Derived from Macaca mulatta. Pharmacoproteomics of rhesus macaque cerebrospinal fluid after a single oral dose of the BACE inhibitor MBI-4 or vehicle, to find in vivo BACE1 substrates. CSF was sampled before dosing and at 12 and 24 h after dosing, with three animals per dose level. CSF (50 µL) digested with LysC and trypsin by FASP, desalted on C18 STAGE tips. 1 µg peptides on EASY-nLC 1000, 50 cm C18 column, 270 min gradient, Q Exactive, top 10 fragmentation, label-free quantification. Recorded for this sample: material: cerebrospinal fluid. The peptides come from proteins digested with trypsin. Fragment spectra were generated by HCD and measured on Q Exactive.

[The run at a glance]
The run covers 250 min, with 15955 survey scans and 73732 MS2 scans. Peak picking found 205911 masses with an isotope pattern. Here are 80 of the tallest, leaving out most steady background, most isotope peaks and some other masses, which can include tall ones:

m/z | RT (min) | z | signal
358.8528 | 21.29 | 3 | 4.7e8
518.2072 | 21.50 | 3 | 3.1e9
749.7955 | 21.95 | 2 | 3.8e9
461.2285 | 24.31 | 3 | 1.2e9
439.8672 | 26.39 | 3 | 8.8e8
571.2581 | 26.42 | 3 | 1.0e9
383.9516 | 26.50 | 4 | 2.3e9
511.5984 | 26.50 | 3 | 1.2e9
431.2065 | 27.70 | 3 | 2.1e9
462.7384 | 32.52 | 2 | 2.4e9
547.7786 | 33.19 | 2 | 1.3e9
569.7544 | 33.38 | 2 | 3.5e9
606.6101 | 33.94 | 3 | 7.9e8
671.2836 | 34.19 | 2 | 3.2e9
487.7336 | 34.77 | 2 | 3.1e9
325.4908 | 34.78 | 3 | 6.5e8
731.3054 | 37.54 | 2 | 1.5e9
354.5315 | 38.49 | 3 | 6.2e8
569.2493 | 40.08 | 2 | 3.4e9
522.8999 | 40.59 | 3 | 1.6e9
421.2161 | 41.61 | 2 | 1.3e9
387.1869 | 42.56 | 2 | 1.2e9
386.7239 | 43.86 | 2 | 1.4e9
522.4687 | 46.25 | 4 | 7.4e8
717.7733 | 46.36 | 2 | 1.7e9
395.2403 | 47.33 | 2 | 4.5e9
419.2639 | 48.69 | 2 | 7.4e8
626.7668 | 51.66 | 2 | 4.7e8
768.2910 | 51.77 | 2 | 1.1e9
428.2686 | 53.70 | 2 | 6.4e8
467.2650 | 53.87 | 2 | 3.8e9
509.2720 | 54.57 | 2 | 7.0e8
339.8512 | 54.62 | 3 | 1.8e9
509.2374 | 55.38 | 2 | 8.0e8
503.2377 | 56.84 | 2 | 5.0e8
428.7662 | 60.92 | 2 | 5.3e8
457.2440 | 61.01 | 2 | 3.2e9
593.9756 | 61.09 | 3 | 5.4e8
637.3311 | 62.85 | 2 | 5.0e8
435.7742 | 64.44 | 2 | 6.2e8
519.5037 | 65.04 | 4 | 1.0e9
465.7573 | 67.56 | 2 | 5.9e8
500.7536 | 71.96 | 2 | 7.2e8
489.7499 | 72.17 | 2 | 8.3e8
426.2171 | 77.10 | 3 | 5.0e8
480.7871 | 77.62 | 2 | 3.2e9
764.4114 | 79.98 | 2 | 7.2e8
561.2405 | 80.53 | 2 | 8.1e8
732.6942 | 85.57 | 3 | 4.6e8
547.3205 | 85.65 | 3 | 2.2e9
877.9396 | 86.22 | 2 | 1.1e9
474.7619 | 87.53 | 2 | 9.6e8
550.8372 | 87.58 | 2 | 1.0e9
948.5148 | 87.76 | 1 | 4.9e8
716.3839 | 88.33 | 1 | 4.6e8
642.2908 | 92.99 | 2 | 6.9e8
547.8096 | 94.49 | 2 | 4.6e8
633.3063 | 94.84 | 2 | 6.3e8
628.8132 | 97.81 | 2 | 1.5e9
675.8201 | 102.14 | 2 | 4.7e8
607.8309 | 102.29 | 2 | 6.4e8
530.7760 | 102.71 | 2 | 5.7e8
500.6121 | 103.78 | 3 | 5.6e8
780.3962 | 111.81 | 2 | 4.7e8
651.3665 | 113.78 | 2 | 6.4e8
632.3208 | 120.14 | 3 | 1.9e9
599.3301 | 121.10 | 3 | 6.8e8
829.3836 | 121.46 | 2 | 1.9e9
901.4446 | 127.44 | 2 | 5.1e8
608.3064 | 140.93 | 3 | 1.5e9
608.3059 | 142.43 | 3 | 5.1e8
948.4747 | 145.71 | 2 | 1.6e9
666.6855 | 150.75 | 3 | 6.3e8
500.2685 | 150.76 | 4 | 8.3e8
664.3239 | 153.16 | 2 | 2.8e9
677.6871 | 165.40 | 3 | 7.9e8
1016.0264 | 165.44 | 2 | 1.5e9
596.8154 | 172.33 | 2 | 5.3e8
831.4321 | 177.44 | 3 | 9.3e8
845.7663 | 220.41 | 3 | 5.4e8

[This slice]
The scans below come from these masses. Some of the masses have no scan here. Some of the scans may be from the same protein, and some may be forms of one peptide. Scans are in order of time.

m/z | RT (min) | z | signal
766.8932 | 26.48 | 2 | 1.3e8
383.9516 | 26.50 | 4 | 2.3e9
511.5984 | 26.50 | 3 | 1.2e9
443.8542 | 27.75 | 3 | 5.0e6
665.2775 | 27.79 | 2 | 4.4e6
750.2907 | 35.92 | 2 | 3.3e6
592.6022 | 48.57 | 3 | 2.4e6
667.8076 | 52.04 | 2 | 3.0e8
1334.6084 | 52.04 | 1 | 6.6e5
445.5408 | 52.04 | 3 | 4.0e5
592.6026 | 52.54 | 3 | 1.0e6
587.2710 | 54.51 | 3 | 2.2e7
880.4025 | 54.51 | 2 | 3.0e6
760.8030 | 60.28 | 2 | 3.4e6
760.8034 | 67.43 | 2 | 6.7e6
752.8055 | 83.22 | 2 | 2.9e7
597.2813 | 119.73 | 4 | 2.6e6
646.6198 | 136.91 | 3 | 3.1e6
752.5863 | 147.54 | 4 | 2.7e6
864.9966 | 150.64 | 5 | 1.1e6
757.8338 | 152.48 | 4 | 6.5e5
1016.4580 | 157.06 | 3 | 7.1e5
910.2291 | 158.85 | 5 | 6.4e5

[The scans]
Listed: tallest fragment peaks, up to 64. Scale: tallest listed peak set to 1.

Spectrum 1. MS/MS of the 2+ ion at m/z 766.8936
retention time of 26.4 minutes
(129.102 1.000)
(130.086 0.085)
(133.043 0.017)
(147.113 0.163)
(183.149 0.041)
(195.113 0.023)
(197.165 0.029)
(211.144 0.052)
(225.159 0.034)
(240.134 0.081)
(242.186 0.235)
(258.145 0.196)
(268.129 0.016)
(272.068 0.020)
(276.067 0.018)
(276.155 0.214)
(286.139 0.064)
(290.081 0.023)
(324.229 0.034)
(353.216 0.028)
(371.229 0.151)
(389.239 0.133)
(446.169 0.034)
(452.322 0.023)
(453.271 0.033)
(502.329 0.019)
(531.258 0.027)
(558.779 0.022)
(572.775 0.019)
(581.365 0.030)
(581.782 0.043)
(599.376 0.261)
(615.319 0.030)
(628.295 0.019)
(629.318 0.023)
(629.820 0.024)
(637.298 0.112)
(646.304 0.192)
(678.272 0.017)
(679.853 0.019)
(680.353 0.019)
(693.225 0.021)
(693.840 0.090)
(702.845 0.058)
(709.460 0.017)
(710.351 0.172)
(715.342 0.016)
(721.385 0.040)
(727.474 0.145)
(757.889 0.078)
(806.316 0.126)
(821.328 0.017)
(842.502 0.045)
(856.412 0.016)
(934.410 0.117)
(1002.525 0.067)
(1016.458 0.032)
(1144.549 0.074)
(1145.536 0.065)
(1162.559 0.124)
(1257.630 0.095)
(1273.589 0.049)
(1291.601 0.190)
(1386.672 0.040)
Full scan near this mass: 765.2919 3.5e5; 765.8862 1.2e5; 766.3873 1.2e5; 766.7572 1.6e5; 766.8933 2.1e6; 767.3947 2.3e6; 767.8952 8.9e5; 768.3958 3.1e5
Fragment matches: 147.11 -> y1, 276.16 -> y2, 389.24 -> y3, 599.38 -> y5, 727.47 -> y6, 842.50 -> y7, 1002.53 -> y8, 1162.56 -> y9, 581.78 -> y9^2, 1291.60 -> y10, 646.30 -> y10^2, 710.35 -> y11^2, 242.19 -> b2, 371.23 -> b3, 531.26 -> b4, 806.32 -> b6, 934.41 -> b7, 1144.55 -> b9, 572.78 -> b9^2, 1257.63 -> b10, 629.32 -> b10^2, 1386.67 -> b11, 693.84 -> b11^2, 129.10 -> y1-18, 130.09 -> y1-17, 258.15 -> y2-18, 581.37 -> y5-18, 709.46 -> y6-18, 1145.54 -> y9-17, 1273.59 -> y10-18, 637.30 -> y10-18^2, 225.16 -> b2-17, 353.22 -> b3-18, 757.89 -> p-18^2, 183.15 -> int PL-28, 211.14 -> int PL, 272.07 -> int EC[Carbamidomethyl]-18, 276.07 -> int C[Carbamidomethyl]D, 290.08 -> int EC[Carbamidomethyl], 324.23 -> int PLL, 452.32 -> int KPLL, 453.27 -> int PLLE, 133.04 -> imm C(cam), 629.82 -> b10^2 M+1
Possible sequences: {"LKEC[Carbamidomethyl]C[Carbamidomethyl]DKPLLEK": "99%"}
Protein: Albumin (ALB, Q28522)

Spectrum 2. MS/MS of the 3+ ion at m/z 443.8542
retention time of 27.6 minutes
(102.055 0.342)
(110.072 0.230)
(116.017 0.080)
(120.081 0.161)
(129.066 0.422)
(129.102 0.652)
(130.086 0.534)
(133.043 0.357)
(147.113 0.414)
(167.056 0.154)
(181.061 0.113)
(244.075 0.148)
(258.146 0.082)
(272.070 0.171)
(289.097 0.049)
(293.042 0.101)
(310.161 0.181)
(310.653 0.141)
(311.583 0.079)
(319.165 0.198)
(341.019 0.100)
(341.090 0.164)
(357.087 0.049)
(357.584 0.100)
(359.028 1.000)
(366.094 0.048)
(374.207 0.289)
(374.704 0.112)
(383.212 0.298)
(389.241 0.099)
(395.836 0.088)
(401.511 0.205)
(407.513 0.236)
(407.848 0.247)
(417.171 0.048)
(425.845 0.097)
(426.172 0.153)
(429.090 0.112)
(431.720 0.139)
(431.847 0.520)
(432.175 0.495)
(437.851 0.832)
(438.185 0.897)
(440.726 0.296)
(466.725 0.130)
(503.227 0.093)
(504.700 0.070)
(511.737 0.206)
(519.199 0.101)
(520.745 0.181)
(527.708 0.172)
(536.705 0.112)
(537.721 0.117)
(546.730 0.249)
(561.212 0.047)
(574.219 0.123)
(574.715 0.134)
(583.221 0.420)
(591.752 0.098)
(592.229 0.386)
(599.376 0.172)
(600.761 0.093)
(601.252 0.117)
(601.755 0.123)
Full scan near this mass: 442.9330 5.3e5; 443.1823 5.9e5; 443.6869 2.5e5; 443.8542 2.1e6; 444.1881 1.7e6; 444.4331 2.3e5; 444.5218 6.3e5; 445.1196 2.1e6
Against scan 1, the neutral mass is about 203.23 Da lighter. Shared peaks include scan 1's y1, y3 and y5. Moved by the same mass, divided by the ion's charge: scan 1's b10^2 to 527.71 (b8^2 here), b11^2 to 592.23 (b9^2 here).
Fragment matches: 147.11 -> y1, 389.24 -> y3, 599.38 -> y5, 440.73 -> y7^2, 520.75 -> y8^2, 600.76 -> y9^2, 366.09 -> b5^2, 527.71 -> b8^2, 592.23 -> b9^2, 129.10 -> y1-18, 130.09 -> y1-17, 258.15 -> y2-18, 431.72 -> y7-18^2, 511.74 -> y8-18^2, 591.75 -> y9-18^2, 272.07 -> b2-18, 357.09 -> b5-18^2, 357.58 -> b5-17^2, 519.20 -> b8-17^2, 583.22 -> b9-18^2, 102.06 -> a1, 437.85 -> p-18^3, 438.19 -> p-17^3, 133.04 -> imm C(cam)
Possible sequences: {"EC[Carbamidomethyl]C[Carbamidomethyl]DKPLLEK + a calcium ion in place of two protons (+37.947 Da) (site open)": "90%"}
Protein: Albumin (ALB, Q28522)

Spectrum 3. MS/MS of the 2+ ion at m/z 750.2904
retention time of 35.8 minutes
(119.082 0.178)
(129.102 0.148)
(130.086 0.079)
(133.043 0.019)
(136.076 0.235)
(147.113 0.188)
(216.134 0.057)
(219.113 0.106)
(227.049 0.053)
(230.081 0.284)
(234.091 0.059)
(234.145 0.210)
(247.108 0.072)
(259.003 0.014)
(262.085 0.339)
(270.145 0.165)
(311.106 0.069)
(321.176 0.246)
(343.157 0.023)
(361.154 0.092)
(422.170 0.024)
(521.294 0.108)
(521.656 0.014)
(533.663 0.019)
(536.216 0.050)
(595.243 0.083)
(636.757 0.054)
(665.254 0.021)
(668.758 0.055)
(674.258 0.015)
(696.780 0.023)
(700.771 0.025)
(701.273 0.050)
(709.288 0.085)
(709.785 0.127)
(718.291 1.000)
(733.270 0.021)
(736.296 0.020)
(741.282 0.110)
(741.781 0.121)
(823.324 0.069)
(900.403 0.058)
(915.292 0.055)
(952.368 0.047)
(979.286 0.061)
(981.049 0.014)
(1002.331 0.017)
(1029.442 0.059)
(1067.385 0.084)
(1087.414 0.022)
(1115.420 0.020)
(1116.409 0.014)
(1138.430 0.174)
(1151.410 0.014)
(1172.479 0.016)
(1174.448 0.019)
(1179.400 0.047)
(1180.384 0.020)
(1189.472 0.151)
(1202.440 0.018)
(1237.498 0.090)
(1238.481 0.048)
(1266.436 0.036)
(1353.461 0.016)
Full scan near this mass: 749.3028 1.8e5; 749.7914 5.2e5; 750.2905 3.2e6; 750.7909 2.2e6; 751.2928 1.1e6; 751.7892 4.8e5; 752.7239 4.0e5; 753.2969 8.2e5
Fragment matches: 147.11 -> y1, 234.15 -> y2, 321.18 -> y3, 521.29 -> y5, 900.40 -> y8, 1029.44 -> y9, 1189.47 -> y10, 595.24 -> y10^2, 668.76 -> y11^2, 311.11 -> b2, 979.29 -> b7, 1179.40 -> b9, 1266.44 -> b10, 1353.46 -> b11, 129.10 -> y1-18, 130.09 -> y1-17, 216.13 -> y2-18, 636.76 -> y11-64^2, 247.11 -> b2-64, 915.29 -> b7-64, 1202.44 -> b10-64, 1151.41 -> a9, 718.29 -> p-64^2, 741.28 -> p-18^2, 741.78 -> p-17^2, 133.04 -> imm C(cam), 136.08 -> imm Y
Possible sequences: {"YM[Oxidation]C[Carbamidomethyl]ENQDSISSK, carrying a sodium ion in place of a proton (+21.982 Da) at an undetermined site": "90%"}
Protein: Albumin (ALB, Q28522)

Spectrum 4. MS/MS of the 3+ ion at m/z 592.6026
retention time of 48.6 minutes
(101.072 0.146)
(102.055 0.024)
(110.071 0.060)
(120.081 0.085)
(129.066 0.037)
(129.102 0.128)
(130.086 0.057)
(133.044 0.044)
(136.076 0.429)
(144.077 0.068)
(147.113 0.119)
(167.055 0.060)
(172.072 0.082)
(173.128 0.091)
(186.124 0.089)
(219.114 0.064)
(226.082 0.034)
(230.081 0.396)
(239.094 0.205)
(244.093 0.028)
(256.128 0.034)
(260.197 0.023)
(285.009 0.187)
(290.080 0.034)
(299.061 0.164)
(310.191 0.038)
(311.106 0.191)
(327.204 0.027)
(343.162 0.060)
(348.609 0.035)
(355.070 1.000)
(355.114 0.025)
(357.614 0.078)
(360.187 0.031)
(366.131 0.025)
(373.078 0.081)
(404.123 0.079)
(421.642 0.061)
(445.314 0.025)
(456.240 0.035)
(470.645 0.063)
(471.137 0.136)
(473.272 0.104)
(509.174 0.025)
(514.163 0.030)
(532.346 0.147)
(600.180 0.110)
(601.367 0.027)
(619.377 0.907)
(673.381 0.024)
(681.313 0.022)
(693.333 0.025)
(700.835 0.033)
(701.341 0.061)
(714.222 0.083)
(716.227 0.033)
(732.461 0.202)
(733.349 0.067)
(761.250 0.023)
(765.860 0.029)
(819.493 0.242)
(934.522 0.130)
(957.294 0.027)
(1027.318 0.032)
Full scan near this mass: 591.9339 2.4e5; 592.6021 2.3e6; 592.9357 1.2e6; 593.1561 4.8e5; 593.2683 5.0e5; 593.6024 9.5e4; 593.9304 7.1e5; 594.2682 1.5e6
Against scan 3, the neutral mass is about 276.22 Da heavier. Recurring here: scan 3's b2 and y1. Moved by the same mass, divided by the ion's charge: scan 3's y10^2 to 733.35 (y12^2 here).
Fragment matches: 147.11 -> y1, 260.20 -> y2, 445.31 -> y3, 532.35 -> y4, 619.38 -> y5, 310.19 -> y5^2, 732.46 -> y6, 819.49 -> y7, 934.52 -> y8, 733.35 -> y12^2, 311.11 -> b2, 471.14 -> b3, 600.18 -> b4, 714.22 -> b5, 129.10 -> y1-18, 130.09 -> y1-17, 601.37 -> y5-18, 1027.32 -> b8-17, 226.08 -> int EN-18, 244.09 -> int EN, 290.08 -> int C[Carbamidomethyl]E, 360.19 -> int SSK[Carbamidomethyl], 404.12 -> int C[Carbamidomethyl]EN, 473.27 -> int ISSK[Carbamidomethyl], 101.07 -> imm Q, 102.06 -> imm E, 133.04 -> imm C(cam), 136.08 -> imm Y
Possible sequences: {"YM[Oxidation]C[Carbamidomethyl]ENQDSISSK[Carbamidomethyl]LK": "90%"}
Protein: Albumin (ALB, Q28522)

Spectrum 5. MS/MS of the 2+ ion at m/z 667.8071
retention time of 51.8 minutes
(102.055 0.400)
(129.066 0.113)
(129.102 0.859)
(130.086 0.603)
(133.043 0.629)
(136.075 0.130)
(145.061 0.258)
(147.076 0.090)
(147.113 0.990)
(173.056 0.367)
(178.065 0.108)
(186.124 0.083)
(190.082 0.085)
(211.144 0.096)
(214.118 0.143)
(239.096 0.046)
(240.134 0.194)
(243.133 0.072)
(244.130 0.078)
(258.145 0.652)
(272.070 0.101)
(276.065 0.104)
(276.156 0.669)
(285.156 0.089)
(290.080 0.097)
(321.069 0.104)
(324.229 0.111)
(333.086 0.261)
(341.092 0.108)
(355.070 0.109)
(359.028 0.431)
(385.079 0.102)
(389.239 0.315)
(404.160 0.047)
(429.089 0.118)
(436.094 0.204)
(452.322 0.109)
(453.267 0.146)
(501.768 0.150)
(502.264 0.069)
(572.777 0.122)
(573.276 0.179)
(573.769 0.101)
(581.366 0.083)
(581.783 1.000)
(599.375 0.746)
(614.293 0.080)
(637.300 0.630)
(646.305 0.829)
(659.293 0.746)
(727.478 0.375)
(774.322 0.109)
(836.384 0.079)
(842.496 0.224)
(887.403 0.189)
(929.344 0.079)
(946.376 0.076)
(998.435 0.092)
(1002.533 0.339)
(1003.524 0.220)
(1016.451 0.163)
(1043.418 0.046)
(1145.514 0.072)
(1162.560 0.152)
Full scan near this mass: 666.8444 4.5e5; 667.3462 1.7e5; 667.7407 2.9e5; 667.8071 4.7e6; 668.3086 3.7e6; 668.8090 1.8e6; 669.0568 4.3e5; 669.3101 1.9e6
Against scan 2, this peptide measures about 5.06 Da heavier. Recurring here: that scan's y1, y3 and y5.
Fragment matches: 147.11 -> y1, 276.16 -> y2, 389.24 -> y3, 599.38 -> y5, 727.48 -> y6, 842.50 -> y7, 1002.53 -> y8, 501.77 -> y8^2, 1162.56 -> y9, 581.78 -> y9^2, 173.06 -> b1, 333.09 -> b2, 946.38 -> b7, 129.10 -> y1-18, 130.09 -> y1-17, 258.15 -> y2-18, 581.37 -> y5-18, 572.78 -> y9-18^2, 573.28 -> y9-17^2, 929.34 -> b7-17, 145.06 -> a1, 659.29 -> p-17^2, 211.14 -> int PL, 243.13 -> int LE, 244.13 -> int DK, 276.07 -> int C[Carbamidomethyl]D, 321.07 -> int C[Carbamidomethyl]C[Carbamidomethyl], 324.23 -> int PLL, 404.16 -> int C[Carbamidomethyl]DK, 436.09 -> int C[Carbamidomethyl]C[Carbamidomethyl]D, 452.32 -> int KPLL, 453.27 -> int PLLE, 102.06 -> imm E, 133.04 -> imm C(cam)
Possible sequences: {"[Carbamyl]-EC[Carbamidomethyl]C[Carbamidomethyl]DKPLLEK": "90%"}
Protein: Albumin (ALB, Q28522)

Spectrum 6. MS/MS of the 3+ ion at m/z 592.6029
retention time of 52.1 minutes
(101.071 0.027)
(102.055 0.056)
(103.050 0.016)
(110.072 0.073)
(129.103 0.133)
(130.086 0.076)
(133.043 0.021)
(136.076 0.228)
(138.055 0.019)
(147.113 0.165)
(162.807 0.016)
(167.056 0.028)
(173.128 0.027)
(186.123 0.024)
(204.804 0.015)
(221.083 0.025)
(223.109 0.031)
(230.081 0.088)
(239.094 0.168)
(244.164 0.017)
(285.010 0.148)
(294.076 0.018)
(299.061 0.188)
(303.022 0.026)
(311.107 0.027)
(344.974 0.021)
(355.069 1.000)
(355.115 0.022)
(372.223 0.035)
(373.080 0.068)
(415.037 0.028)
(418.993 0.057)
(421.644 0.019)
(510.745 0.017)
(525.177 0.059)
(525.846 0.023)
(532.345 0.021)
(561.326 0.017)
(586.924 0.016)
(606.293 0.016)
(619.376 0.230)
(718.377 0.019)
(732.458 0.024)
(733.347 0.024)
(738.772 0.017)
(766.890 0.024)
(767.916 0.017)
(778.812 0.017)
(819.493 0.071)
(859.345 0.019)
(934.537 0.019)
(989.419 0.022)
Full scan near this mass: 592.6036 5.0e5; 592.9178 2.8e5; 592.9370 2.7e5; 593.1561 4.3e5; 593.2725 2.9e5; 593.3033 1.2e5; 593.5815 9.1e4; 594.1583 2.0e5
The same precursor as scan 4, but 4 min later. Recurring here: that scan's b2, y1, y4, y5, y6, y7 and y12^2.
Fragment matches: 147.11 -> y1, 532.35 -> y4, 619.38 -> y5, 732.46 -> y6, 819.49 -> y7, 733.35 -> y12^2, 311.11 -> b2, 129.10 -> y1-18, 130.09 -> y1-17, 586.92 -> p-17^3, 101.07 -> imm Q, 102.06 -> imm E, 133.04 -> imm C(cam), 136.08 -> imm Y
Possible sequences: {"YM[Oxidation]C[Carbamidomethyl]ENQDSISSK[Carbamidomethyl]LK": "70%"}
Protein: Albumin (ALB, Q28522), if the peptide is right

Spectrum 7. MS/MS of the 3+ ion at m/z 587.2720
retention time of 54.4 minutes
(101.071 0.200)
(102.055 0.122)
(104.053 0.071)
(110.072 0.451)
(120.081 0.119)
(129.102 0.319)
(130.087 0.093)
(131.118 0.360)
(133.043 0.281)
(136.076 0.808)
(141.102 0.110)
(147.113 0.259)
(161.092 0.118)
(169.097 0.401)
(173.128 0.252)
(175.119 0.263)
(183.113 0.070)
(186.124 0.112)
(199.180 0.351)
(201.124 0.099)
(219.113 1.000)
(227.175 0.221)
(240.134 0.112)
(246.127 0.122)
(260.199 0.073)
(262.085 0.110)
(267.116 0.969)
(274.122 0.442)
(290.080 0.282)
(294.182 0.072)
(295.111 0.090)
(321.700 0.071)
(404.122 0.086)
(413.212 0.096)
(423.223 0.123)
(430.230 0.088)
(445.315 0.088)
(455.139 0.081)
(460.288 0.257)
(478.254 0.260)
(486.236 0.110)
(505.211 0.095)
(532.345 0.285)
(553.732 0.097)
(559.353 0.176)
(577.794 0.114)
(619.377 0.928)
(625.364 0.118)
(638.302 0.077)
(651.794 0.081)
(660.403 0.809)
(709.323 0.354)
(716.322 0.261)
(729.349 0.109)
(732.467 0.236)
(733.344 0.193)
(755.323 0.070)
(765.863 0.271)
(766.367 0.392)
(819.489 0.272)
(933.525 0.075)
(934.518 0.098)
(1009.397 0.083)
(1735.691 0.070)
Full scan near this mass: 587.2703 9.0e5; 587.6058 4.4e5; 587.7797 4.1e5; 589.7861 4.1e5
Against scan 4, the neutral mass is about 15.99 Da lighter. Recurring here: that scan's y2, y3, y4, y5, y6, y7, y8 and y12^2. Moved by the same mass: that scan's b2 to 295.11, b3 to 455.14.
Fragment matches: 147.11 -> y1, 260.20 -> y2, 445.32 -> y3, 532.35 -> y4, 619.38 -> y5, 732.47 -> y6, 819.49 -> y7, 934.52 -> y8, 733.34 -> y12^2, 295.11 -> b2, 455.14 -> b3, 129.10 -> y1-18, 130.09 -> y1-17, 267.12 -> a2, 404.12 -> int C[Carbamidomethyl]EN, 101.07 -> imm Q, 102.06 -> imm E, 104.05 -> imm M, 133.04 -> imm C(cam), 136.08 -> imm Y
Possible sequences: {"YMC[Carbamidomethyl]ENQDSISSK[Carbamidomethyl]LK": "90%"}
Protein: Albumin (ALB, Q28522)

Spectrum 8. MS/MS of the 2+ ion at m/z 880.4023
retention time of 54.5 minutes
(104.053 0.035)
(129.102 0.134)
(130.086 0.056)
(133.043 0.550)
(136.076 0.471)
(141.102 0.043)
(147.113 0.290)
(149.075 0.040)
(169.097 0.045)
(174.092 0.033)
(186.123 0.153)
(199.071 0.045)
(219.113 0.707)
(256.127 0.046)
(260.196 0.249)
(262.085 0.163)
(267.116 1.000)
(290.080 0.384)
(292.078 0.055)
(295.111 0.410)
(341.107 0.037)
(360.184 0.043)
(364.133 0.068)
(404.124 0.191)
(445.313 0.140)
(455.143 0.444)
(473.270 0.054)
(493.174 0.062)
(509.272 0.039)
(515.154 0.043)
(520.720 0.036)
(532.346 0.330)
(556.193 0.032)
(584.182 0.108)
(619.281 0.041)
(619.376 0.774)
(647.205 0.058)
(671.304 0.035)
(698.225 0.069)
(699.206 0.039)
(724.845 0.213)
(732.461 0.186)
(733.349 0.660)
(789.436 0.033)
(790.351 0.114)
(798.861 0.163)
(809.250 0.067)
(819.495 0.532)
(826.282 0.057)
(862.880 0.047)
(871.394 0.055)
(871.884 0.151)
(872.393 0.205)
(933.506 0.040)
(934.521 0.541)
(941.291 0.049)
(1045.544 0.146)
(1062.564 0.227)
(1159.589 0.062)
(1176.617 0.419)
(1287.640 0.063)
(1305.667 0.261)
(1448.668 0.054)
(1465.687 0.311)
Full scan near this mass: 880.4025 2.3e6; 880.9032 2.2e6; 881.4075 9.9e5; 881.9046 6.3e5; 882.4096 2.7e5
Same neutral mass as scan 7, at another charge and at about the same time. The peaks in common include scan 7's y2, y3, y4, y5, y6, y7, y8 and y12^2.
Fragment matches: 147.11 -> y1, 260.20 -> y2, 445.31 -> y3, 532.35 -> y4, 619.38 -> y5, 732.46 -> y6, 819.50 -> y7, 934.52 -> y8, 1062.56 -> y9, 1176.62 -> y10, 1305.67 -> y11, 1465.69 -> y12, 733.35 -> y12^2, 798.86 -> y13^2, 295.11 -> b2, 455.14 -> b3, 584.18 -> b4, 698.23 -> b5, 826.28 -> b6, 129.10 -> y1-18, 130.09 -> y1-17, 1045.54 -> y9-17, 1159.59 -> y10-17, 1287.64 -> y11-18, 1448.67 -> y12-17, 724.85 -> y12-17^2, 790.35 -> y13-17^2, 809.25 -> b6-17, 267.12 -> a2, 871.39 -> p-18^2, 871.88 -> p-17^2, 262.09 -> int C[Carbamidomethyl]E-28, 290.08 -> int C[Carbamidomethyl]E, 292.08 -> int MC[Carbamidomethyl], 360.18 -> int SSK[Carbamidomethyl], 404.12 -> int C[Carbamidomethyl]EN, 473.27 -> int ISSK[Carbamidomethyl], 104.05 -> imm M, 133.04 -> imm C(cam), 136.08 -> imm Y, 872.39 -> p-17^2 M+1
Possible sequences: {"YMC[Carbamidomethyl]ENQDSISSK[Carbamidomethyl]LK": "90%"}
Protein: Albumin (ALB, Q28522)

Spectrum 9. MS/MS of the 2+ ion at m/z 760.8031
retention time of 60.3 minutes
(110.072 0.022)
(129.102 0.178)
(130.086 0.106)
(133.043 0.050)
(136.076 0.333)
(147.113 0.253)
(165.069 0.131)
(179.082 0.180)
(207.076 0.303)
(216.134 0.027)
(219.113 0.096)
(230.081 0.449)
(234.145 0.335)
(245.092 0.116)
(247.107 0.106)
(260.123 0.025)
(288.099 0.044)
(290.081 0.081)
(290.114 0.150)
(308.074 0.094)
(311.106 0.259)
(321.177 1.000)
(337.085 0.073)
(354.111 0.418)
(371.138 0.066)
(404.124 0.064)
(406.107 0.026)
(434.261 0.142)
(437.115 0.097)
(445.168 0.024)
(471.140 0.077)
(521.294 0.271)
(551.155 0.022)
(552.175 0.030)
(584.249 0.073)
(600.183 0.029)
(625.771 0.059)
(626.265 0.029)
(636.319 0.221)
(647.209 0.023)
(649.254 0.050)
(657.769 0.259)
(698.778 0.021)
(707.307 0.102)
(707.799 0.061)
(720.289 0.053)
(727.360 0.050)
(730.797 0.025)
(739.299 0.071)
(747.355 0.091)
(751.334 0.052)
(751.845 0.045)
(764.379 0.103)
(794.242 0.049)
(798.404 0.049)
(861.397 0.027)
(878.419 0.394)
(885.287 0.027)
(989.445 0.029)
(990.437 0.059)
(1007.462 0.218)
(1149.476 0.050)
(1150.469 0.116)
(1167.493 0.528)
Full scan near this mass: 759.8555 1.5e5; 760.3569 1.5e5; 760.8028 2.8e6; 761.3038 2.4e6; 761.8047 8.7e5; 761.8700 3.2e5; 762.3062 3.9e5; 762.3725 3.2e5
Fragment matches: 147.11 -> y1, 234.15 -> y2, 321.18 -> y3, 434.26 -> y4, 521.29 -> y5, 636.32 -> y6, 764.38 -> y7, 878.42 -> y8, 1007.46 -> y9, 1167.49 -> y10, 584.25 -> y10^2, 657.77 -> y11^2, 207.08 -> b1, 354.11 -> b2, 885.29 -> b6, 129.10 -> y1-18, 130.09 -> y1-17, 216.13 -> y2-18, 747.36 -> y7-17, 861.40 -> y8-17, 989.45 -> y9-18, 990.44 -> y9-17, 1149.48 -> y10-18, 1150.47 -> y10-17, 625.77 -> y11-64^2, 649.25 -> y11-17^2, 290.11 -> b2-64, 179.08 -> a1, 290.08 -> int C[Carbamidomethyl]E, 308.07 -> int M[Oxidation]C[Carbamidomethyl], 404.12 -> int C[Carbamidomethyl]EN, 437.12 -> int M[Oxidation]C[Carbamidomethyl]E, 445.17 -> int NQDS, 551.16 -> int M[Oxidation]C[Carbamidomethyl]EN, 133.04 -> imm C(cam), 136.08 -> imm Y
Possible sequences: {"[Carbamyl]-YM[Oxidation]C[Carbamidomethyl]ENQDSISSK": "45%"}
Protein: Albumin (ALB, Q28522), if the peptide is right

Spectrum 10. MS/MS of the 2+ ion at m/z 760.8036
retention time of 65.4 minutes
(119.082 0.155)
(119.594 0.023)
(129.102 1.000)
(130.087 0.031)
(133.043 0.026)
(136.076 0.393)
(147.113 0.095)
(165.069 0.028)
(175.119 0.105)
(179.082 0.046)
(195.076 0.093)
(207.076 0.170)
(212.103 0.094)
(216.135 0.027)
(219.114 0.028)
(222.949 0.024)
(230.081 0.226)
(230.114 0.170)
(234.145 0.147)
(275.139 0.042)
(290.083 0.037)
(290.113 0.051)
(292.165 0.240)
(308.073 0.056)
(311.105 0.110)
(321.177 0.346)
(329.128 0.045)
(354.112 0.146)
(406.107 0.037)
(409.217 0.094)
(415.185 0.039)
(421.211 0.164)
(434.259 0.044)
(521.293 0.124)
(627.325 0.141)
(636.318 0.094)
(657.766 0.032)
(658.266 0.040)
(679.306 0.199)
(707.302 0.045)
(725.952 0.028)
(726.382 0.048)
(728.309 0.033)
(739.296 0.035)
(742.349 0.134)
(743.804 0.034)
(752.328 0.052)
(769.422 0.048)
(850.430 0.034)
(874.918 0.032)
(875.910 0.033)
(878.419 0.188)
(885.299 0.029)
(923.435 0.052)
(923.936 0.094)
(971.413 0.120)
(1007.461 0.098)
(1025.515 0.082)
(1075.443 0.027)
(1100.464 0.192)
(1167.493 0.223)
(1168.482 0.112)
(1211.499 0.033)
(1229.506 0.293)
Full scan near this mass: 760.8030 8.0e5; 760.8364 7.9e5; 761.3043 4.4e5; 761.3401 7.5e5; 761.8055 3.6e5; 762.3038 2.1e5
Relative to scan 3, this peptide measures about 21.03 Da heavier. Shared peaks include scan 3's y1, y2, y3 and y5.
Fragment matches: 147.11 -> y1, 234.15 -> y2, 321.18 -> y3, 434.26 -> y4, 521.29 -> y5, 636.32 -> y6, 878.42 -> y8, 1007.46 -> y9, 1167.49 -> y10, 657.77 -> y11^2, 207.08 -> b1, 354.11 -> b2, 129.10 -> y1-18, 130.09 -> y1-17, 216.14 -> y2-18, 290.11 -> b2-64, 179.08 -> a1, 133.04 -> imm C(cam), 136.08 -> imm Y, 658.27 -> y11^2 M+1
Possible sequences: {"[Carbamyl]-YM[Oxidation]C[Carbamidomethyl]ENQDSISSK": "85%"}
Protein: Albumin (ALB, Q28522)

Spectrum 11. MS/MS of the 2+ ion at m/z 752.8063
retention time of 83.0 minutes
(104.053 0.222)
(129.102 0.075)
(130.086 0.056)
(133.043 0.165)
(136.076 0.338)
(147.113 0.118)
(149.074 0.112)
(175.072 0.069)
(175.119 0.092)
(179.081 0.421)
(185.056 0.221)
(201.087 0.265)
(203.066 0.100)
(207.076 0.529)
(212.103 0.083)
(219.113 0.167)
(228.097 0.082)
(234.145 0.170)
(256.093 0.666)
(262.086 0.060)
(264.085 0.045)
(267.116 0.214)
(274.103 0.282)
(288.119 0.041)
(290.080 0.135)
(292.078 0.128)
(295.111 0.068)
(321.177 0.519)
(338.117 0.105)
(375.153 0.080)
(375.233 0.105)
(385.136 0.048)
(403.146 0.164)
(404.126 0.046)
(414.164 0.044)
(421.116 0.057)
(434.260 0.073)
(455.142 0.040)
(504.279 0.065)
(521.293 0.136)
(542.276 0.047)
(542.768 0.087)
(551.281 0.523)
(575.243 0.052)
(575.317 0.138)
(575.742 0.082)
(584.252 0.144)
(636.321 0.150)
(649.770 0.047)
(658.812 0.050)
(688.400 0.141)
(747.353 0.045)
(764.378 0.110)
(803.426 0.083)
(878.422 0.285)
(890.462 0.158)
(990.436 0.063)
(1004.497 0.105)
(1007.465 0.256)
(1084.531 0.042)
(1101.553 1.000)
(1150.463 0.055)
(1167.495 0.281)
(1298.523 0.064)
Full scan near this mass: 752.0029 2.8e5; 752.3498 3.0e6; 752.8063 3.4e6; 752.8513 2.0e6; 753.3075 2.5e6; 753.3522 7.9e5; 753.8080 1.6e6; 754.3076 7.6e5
Compared with scan 10, this peptide measures about 15.99 Da lighter. Recurring here: scan 10's y2, y3, y4, y5, y6, y8, y9 and y10. Shifted by that mass, divided by the ion's charge: that scan's b2 to 338.12, y11^2 to 649.77.
Fragment matches: 147.11 -> y1, 234.15 -> y2, 321.18 -> y3, 434.26 -> y4, 521.29 -> y5, 636.32 -> y6, 764.38 -> y7, 878.42 -> y8, 1007.47 -> y9, 1167.50 -> y10, 584.25 -> y10^2, 649.77 -> y11^2, 207.08 -> b1, 338.12 -> b2, 129.10 -> y1-18, 130.09 -> y1-17, 747.35 -> y7-17, 990.44 -> y9-17, 1150.46 -> y10-17, 575.24 -> y10-18^2, 575.74 -> y10-17^2, 179.08 -> a1, 175.07 -> int SS, 185.06 -> int DS-18, 203.07 -> int DS, 262.09 -> int C[Carbamidomethyl]E-28, 264.09 -> int MC[Carbamidomethyl]-28, 290.08 -> int C[Carbamidomethyl]E, 292.08 -> int MC[Carbamidomethyl], 404.13 -> int C[Carbamidomethyl]EN, 104.05 -> imm M, 133.04 -> imm C(cam), 136.08 -> imm Y
Possible sequences: {"[Carbamyl]-YMC[Carbamidomethyl]ENQDSISSK": "85%"}
Protein: Albumin (ALB, Q28522)

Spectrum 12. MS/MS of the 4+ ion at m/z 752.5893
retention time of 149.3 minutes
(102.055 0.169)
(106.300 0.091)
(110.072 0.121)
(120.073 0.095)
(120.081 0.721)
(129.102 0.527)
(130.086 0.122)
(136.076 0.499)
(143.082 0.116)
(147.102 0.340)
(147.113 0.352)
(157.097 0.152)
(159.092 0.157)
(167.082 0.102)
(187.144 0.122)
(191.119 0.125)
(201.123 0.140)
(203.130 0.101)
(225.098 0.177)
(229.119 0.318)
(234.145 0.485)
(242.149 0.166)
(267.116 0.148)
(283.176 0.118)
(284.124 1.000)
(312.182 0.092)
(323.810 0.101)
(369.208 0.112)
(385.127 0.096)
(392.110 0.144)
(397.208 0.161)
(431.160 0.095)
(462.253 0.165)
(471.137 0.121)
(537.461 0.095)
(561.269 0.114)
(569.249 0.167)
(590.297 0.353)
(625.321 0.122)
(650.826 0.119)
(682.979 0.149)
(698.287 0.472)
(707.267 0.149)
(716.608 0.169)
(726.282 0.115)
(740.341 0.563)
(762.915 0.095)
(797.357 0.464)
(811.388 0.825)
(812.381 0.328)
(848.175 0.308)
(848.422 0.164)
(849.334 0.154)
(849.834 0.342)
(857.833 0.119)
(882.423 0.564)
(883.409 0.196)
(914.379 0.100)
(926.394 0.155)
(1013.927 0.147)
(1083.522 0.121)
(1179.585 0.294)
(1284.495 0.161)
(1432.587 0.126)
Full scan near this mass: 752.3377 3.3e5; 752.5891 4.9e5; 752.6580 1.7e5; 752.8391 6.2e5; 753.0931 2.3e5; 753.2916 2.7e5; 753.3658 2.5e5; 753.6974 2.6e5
Fragment matches: 147.11 -> y1, 234.15 -> y2, 462.25 -> y4, 625.32 -> y5, 740.34 -> y6, 811.39 -> y7, 882.42 -> y8, 1179.59 -> y11, 590.30 -> y11^2, 225.10 -> b2, 385.13 -> b3, 569.25 -> b5, 698.29 -> b6, 797.36 -> b7, 926.39 -> b8, 1284.50 -> b11, 857.83 -> b15^2, 914.38 -> b16^2, 129.10 -> y1-18, 130.09 -> y1-17, 707.27 -> b12-18^2, 849.33 -> b15-17^2, 143.08 -> int AA, 201.12 -> int SL, 229.12 -> int EV, 284.12 -> int PAD, 392.11 -> int DEM[Oxidation], 397.21 -> int PADL, 431.16 -> int M[Oxidation]PAD, 102.06 -> imm E, 110.07 -> imm H, 136.08 -> imm Y, 849.83 -> b15-17^2 M+1
Possible sequences: {"SHC[Carbamidomethyl]LAEVENDEM[Oxidation]PADLPSLAADYVESK isolated at M+1": "85%", "SHC[Carbamidomethyl]LAEVENDEMP[Oxidation]ADLPSLAADYVESK isolated at M+1": "10%"}
The doubt is over which residue is modified.
Protein: Albumin (ALB, Q28522)

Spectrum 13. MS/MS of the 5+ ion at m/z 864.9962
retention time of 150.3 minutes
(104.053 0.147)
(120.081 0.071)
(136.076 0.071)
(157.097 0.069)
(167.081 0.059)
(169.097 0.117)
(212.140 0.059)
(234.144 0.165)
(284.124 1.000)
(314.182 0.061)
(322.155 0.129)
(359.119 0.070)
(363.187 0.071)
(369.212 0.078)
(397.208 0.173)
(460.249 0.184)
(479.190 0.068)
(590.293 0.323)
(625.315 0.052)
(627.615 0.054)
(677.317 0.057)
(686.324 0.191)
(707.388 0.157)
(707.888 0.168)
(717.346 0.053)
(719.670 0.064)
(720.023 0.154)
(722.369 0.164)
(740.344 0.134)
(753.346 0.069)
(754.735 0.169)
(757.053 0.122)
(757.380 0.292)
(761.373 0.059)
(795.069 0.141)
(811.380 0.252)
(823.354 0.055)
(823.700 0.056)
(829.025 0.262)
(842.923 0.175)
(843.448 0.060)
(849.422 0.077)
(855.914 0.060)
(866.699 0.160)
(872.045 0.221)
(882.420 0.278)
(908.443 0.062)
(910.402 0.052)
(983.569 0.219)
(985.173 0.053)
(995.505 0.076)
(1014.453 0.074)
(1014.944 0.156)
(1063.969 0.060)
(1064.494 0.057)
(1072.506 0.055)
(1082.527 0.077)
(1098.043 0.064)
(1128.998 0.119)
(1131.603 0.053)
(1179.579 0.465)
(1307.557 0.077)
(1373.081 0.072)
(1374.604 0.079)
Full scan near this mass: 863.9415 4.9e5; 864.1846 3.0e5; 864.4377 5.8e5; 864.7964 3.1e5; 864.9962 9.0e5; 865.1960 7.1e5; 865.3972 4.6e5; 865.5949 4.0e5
Fragment matches: 234.14 -> y2, 363.19 -> y3, 625.32 -> y5, 740.34 -> y6, 811.38 -> y7, 882.42 -> y8, 995.51 -> y9, 1082.53 -> y10, 1179.58 -> y11, 590.29 -> y11^2, 359.12 -> b5-18^2, 284.12 -> int PAD, 369.21 -> int PSLA, 397.21 -> int PADL, 104.05 -> imm M, 136.08 -> imm Y
Possible sequences: {"[Acetyl]-EC[Carbamidomethyl]C[Carbamidomethyl]DKPLLEKSHC[Carbamidomethyl]LAEVENDEM[Oxidation]PADLPSLAADYVESK": "50%", "EC[Carbamidomethyl]C[Carbamidomethyl]DK[Acetyl]PLLEKSHC[Carbamidomethyl]LAEVENDEM[Oxidation]PADLPSLAADYVESK": "25%", "EC[Carbamidomethyl]C[Carbamidomethyl]DKPLLEK[Acetyl]SHC[Carbamidomethyl]LAEVENDEM[Oxidation]PADLPSLAADYVESK": "10%"}
The doubt is over which residue is modified.
Protein: Albumin (ALB, Q28522)

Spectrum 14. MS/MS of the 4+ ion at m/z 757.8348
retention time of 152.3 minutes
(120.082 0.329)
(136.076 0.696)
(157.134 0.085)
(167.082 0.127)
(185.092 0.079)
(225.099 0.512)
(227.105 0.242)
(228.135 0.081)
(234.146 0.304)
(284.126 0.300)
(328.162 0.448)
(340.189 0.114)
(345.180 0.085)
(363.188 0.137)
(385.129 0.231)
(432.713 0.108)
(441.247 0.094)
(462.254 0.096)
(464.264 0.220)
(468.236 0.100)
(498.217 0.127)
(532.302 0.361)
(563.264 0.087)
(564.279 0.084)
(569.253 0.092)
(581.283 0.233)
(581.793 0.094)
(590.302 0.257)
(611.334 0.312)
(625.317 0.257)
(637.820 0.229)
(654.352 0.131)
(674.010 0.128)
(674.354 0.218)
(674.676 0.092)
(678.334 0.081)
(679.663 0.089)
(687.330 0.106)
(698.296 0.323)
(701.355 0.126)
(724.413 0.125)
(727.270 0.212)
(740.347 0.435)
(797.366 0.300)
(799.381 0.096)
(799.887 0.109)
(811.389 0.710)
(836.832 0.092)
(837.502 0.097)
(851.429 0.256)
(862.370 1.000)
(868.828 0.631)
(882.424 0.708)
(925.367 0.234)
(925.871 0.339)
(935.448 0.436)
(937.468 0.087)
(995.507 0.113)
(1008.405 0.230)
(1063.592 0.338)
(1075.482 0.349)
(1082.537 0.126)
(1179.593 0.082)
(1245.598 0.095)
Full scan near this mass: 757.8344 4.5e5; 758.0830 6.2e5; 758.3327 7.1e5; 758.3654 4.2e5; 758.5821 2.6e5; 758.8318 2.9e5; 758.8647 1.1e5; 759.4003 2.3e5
Fragment matches: 234.15 -> y2, 363.19 -> y3, 462.25 -> y4, 625.32 -> y5, 740.35 -> y6, 811.39 -> y7, 882.42 -> y8, 995.51 -> y9, 1082.54 -> y10, 1179.59 -> y11, 590.30 -> y11^2, 799.38 -> y15^2, 225.10 -> b2, 385.13 -> b3, 498.22 -> b4, 569.25 -> b5, 698.30 -> b6, 797.37 -> b7, 868.83 -> b15^2, 925.37 -> b16^2, 345.18 -> y3-18, 432.71 -> y8-18^2, 581.79 -> y11-17^2, 1008.41 -> b18-18^2, 167.08 -> int PS-18, 185.09 -> int PS, 136.08 -> imm Y, 799.89 -> y15^2 M+1, 925.87 -> b16^2 M+1
Possible sequences: {"SHC[Carbamidomethyl]LAEVENDEM[Oxidation]PADLPSLAADYVESK with a sodium ion in place of a proton (+21.982 Da) (unlocalised)": "85%"}
Protein: Albumin (ALB, Q28522)

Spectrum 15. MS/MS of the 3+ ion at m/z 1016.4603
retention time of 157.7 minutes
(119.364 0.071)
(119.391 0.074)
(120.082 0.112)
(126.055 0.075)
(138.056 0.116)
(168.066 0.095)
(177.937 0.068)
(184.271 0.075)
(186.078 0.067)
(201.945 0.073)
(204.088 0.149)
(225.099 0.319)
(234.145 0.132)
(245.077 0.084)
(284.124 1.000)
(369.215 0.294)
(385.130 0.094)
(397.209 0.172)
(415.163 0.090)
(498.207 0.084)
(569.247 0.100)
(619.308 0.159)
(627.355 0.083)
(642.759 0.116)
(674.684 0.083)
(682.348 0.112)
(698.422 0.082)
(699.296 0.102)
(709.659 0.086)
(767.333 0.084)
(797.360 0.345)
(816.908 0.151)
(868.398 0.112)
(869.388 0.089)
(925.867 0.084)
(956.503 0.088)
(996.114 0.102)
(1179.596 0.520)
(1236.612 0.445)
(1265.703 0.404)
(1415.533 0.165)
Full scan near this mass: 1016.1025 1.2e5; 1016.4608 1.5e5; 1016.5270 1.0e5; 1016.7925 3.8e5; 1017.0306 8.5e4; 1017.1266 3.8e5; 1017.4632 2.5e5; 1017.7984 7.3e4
Fragment matches: 234.15 -> y2, 682.35 -> y5, 868.40 -> y7, 1236.61 -> y11, 816.91 -> y15^2, 225.10 -> b2, 385.13 -> b3, 498.21 -> b4, 569.25 -> b5, 797.36 -> b7, 642.76 -> b11^2, 1415.53 -> b12, 284.12 -> int PAD, 369.22 -> int PSLA, 397.21 -> int PADL, 415.16 -> int MPAD
Possible sequences: {"SHC[Carbamidomethyl]LAEVENDEMPADLPSLAADYVE[Carbamidomethyl]SK": "30%"}
Protein: Albumin (ALB, Q28522), if the peptide is right

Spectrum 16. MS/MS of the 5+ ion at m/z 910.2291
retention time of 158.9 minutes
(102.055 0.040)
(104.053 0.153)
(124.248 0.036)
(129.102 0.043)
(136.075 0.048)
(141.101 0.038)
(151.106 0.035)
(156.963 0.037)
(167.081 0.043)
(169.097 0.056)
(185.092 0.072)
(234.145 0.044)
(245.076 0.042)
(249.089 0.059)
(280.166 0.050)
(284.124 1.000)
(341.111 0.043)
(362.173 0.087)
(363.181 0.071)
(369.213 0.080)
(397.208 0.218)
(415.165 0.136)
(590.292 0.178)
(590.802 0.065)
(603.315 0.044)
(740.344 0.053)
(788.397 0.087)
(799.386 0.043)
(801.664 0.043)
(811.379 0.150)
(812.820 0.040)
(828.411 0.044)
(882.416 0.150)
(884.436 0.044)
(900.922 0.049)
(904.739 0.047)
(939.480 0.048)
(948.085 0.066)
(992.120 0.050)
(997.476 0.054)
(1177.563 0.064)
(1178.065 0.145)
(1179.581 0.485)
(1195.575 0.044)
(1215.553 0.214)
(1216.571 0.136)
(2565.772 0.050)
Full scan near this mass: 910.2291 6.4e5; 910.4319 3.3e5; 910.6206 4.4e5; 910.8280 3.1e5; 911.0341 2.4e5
Fragment matches: 234.15 -> y2, 363.18 -> y3, 740.34 -> y6, 811.38 -> y7, 882.42 -> y8, 1179.58 -> y11, 590.29 -> y11^2, 788.40 -> y15^2, 1177.56 -> b19^2, 904.74 -> b22^3, 397.21 -> b3-17, 129.10 -> a1, 284.12 -> int PAD, 369.21 -> int PSLA, 415.17 -> int MPAD, 102.06 -> imm E, 104.05 -> imm M, 136.08 -> imm Y, 1178.07 -> b19^2 M+1
Possible sequences: {"[Carbamyl]-LKEC[Carbamidomethyl]C[Carbamidomethyl]DKPLLEKSHC[Carbamidomethyl]LAEVENDEMPADLPSLAADYVESK": "25%"}
Protein: Albumin (ALB, Q28522), if the peptide is right

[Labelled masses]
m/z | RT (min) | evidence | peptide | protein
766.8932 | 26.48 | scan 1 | LKEC[Carbamidomethyl]C[Carbamidomethyl]DKPLLEK | ALB
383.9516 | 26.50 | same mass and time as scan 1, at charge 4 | LKEC[Carbamidomethyl]C[Carbamidomethyl]DKPLLEK | ALB
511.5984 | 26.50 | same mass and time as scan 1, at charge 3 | LKEC[Carbamidomethyl]C[Carbamidomethyl]DKPLLEK | ALB
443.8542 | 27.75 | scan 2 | EC[Carbamidomethyl]C[Carbamidomethyl]DKPLLEK with a calcium ion in place of two protons (+37.947 Da) (unlocalised) | ALB
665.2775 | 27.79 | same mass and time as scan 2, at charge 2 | EC[Carbamidomethyl]C[Carbamidomethyl]DKPLLEK and a calcium ion in place of two protons (+37.947 Da), position not fixed by the fragments | ALB
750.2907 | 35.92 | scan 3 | YM[Oxidation]C[Carbamidomethyl]ENQDSISSK + a sodium ion in place of a proton (+21.982 Da) (site open) | ALB
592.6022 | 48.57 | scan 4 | YM[Oxidation]C[Carbamidomethyl]ENQDSISSK[Carbamidomethyl]LK | ALB
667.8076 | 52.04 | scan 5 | [Carbamyl]-EC[Carbamidomethyl]C[Carbamidomethyl]DKPLLEK | ALB
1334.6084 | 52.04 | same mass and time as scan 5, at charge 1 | [Carbamyl]-EC[Carbamidomethyl]C[Carbamidomethyl]DKPLLEK | ALB
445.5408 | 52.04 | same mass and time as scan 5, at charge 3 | [Carbamyl]-EC[Carbamidomethyl]C[Carbamidomethyl]DKPLLEK | ALB
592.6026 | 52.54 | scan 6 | YM[Oxidation]C[Carbamidomethyl]ENQDSISSK[Carbamidomethyl]LK (uncertain) | ALB, if the peptide is right
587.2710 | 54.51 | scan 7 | YMC[Carbamidomethyl]ENQDSISSK[Carbamidomethyl]LK | ALB
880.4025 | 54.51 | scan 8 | YMC[Carbamidomethyl]ENQDSISSK[Carbamidomethyl]LK | ALB
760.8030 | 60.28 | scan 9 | [Carbamyl]-YM[Oxidation]C[Carbamidomethyl]ENQDSISSK (only a guess) | ALB, if the peptide is right
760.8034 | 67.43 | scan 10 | [Carbamyl]-YM[Oxidation]C[Carbamidomethyl]ENQDSISSK | ALB
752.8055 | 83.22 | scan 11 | [Carbamyl]-YMC[Carbamidomethyl]ENQDSISSK | ALB
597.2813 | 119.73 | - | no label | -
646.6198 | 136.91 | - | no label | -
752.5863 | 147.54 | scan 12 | SHC[Carbamidomethyl]LAEVENDEM[Oxidation]PADLPSLAADYVESK isolated at M+1 (site uncertain) | ALB
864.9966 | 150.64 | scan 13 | [Acetyl]-EC[Carbamidomethyl]C[Carbamidomethyl]DKPLLEKSHC[Carbamidomethyl]LAEVENDEM[Oxidation]PADLPSLAADYVESK (site uncertain) | ALB
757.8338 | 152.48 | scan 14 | SHC[Carbamidomethyl]LAEVENDEM[Oxidation]PADLPSLAADYVESK plus a sodium ion in place of a proton (+21.982 Da), site not determined | ALB
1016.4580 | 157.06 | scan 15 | SHC[Carbamidomethyl]LAEVENDEMPADLPSLAADYVE[Carbamidomethyl]SK (only a guess) | ALB, if the peptide is right
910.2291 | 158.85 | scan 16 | [Carbamyl]-LKEC[Carbamidomethyl]C[Carbamidomethyl]DKPLLEKSHC[Carbamidomethyl]LAEVENDEMPADLPSLAADYVESK (only a guess) | ALB, if the peptide is right

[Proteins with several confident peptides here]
- Scans 1, 2, 3, 4, 5, 7, 8, 10, 11, 12, 13 and 14: 6 peptides of Albumin (ALB, Q28522). These scans cover residues 279-329 of its 600 residues. Scans 6, 9, 15 and 16 may belong here too.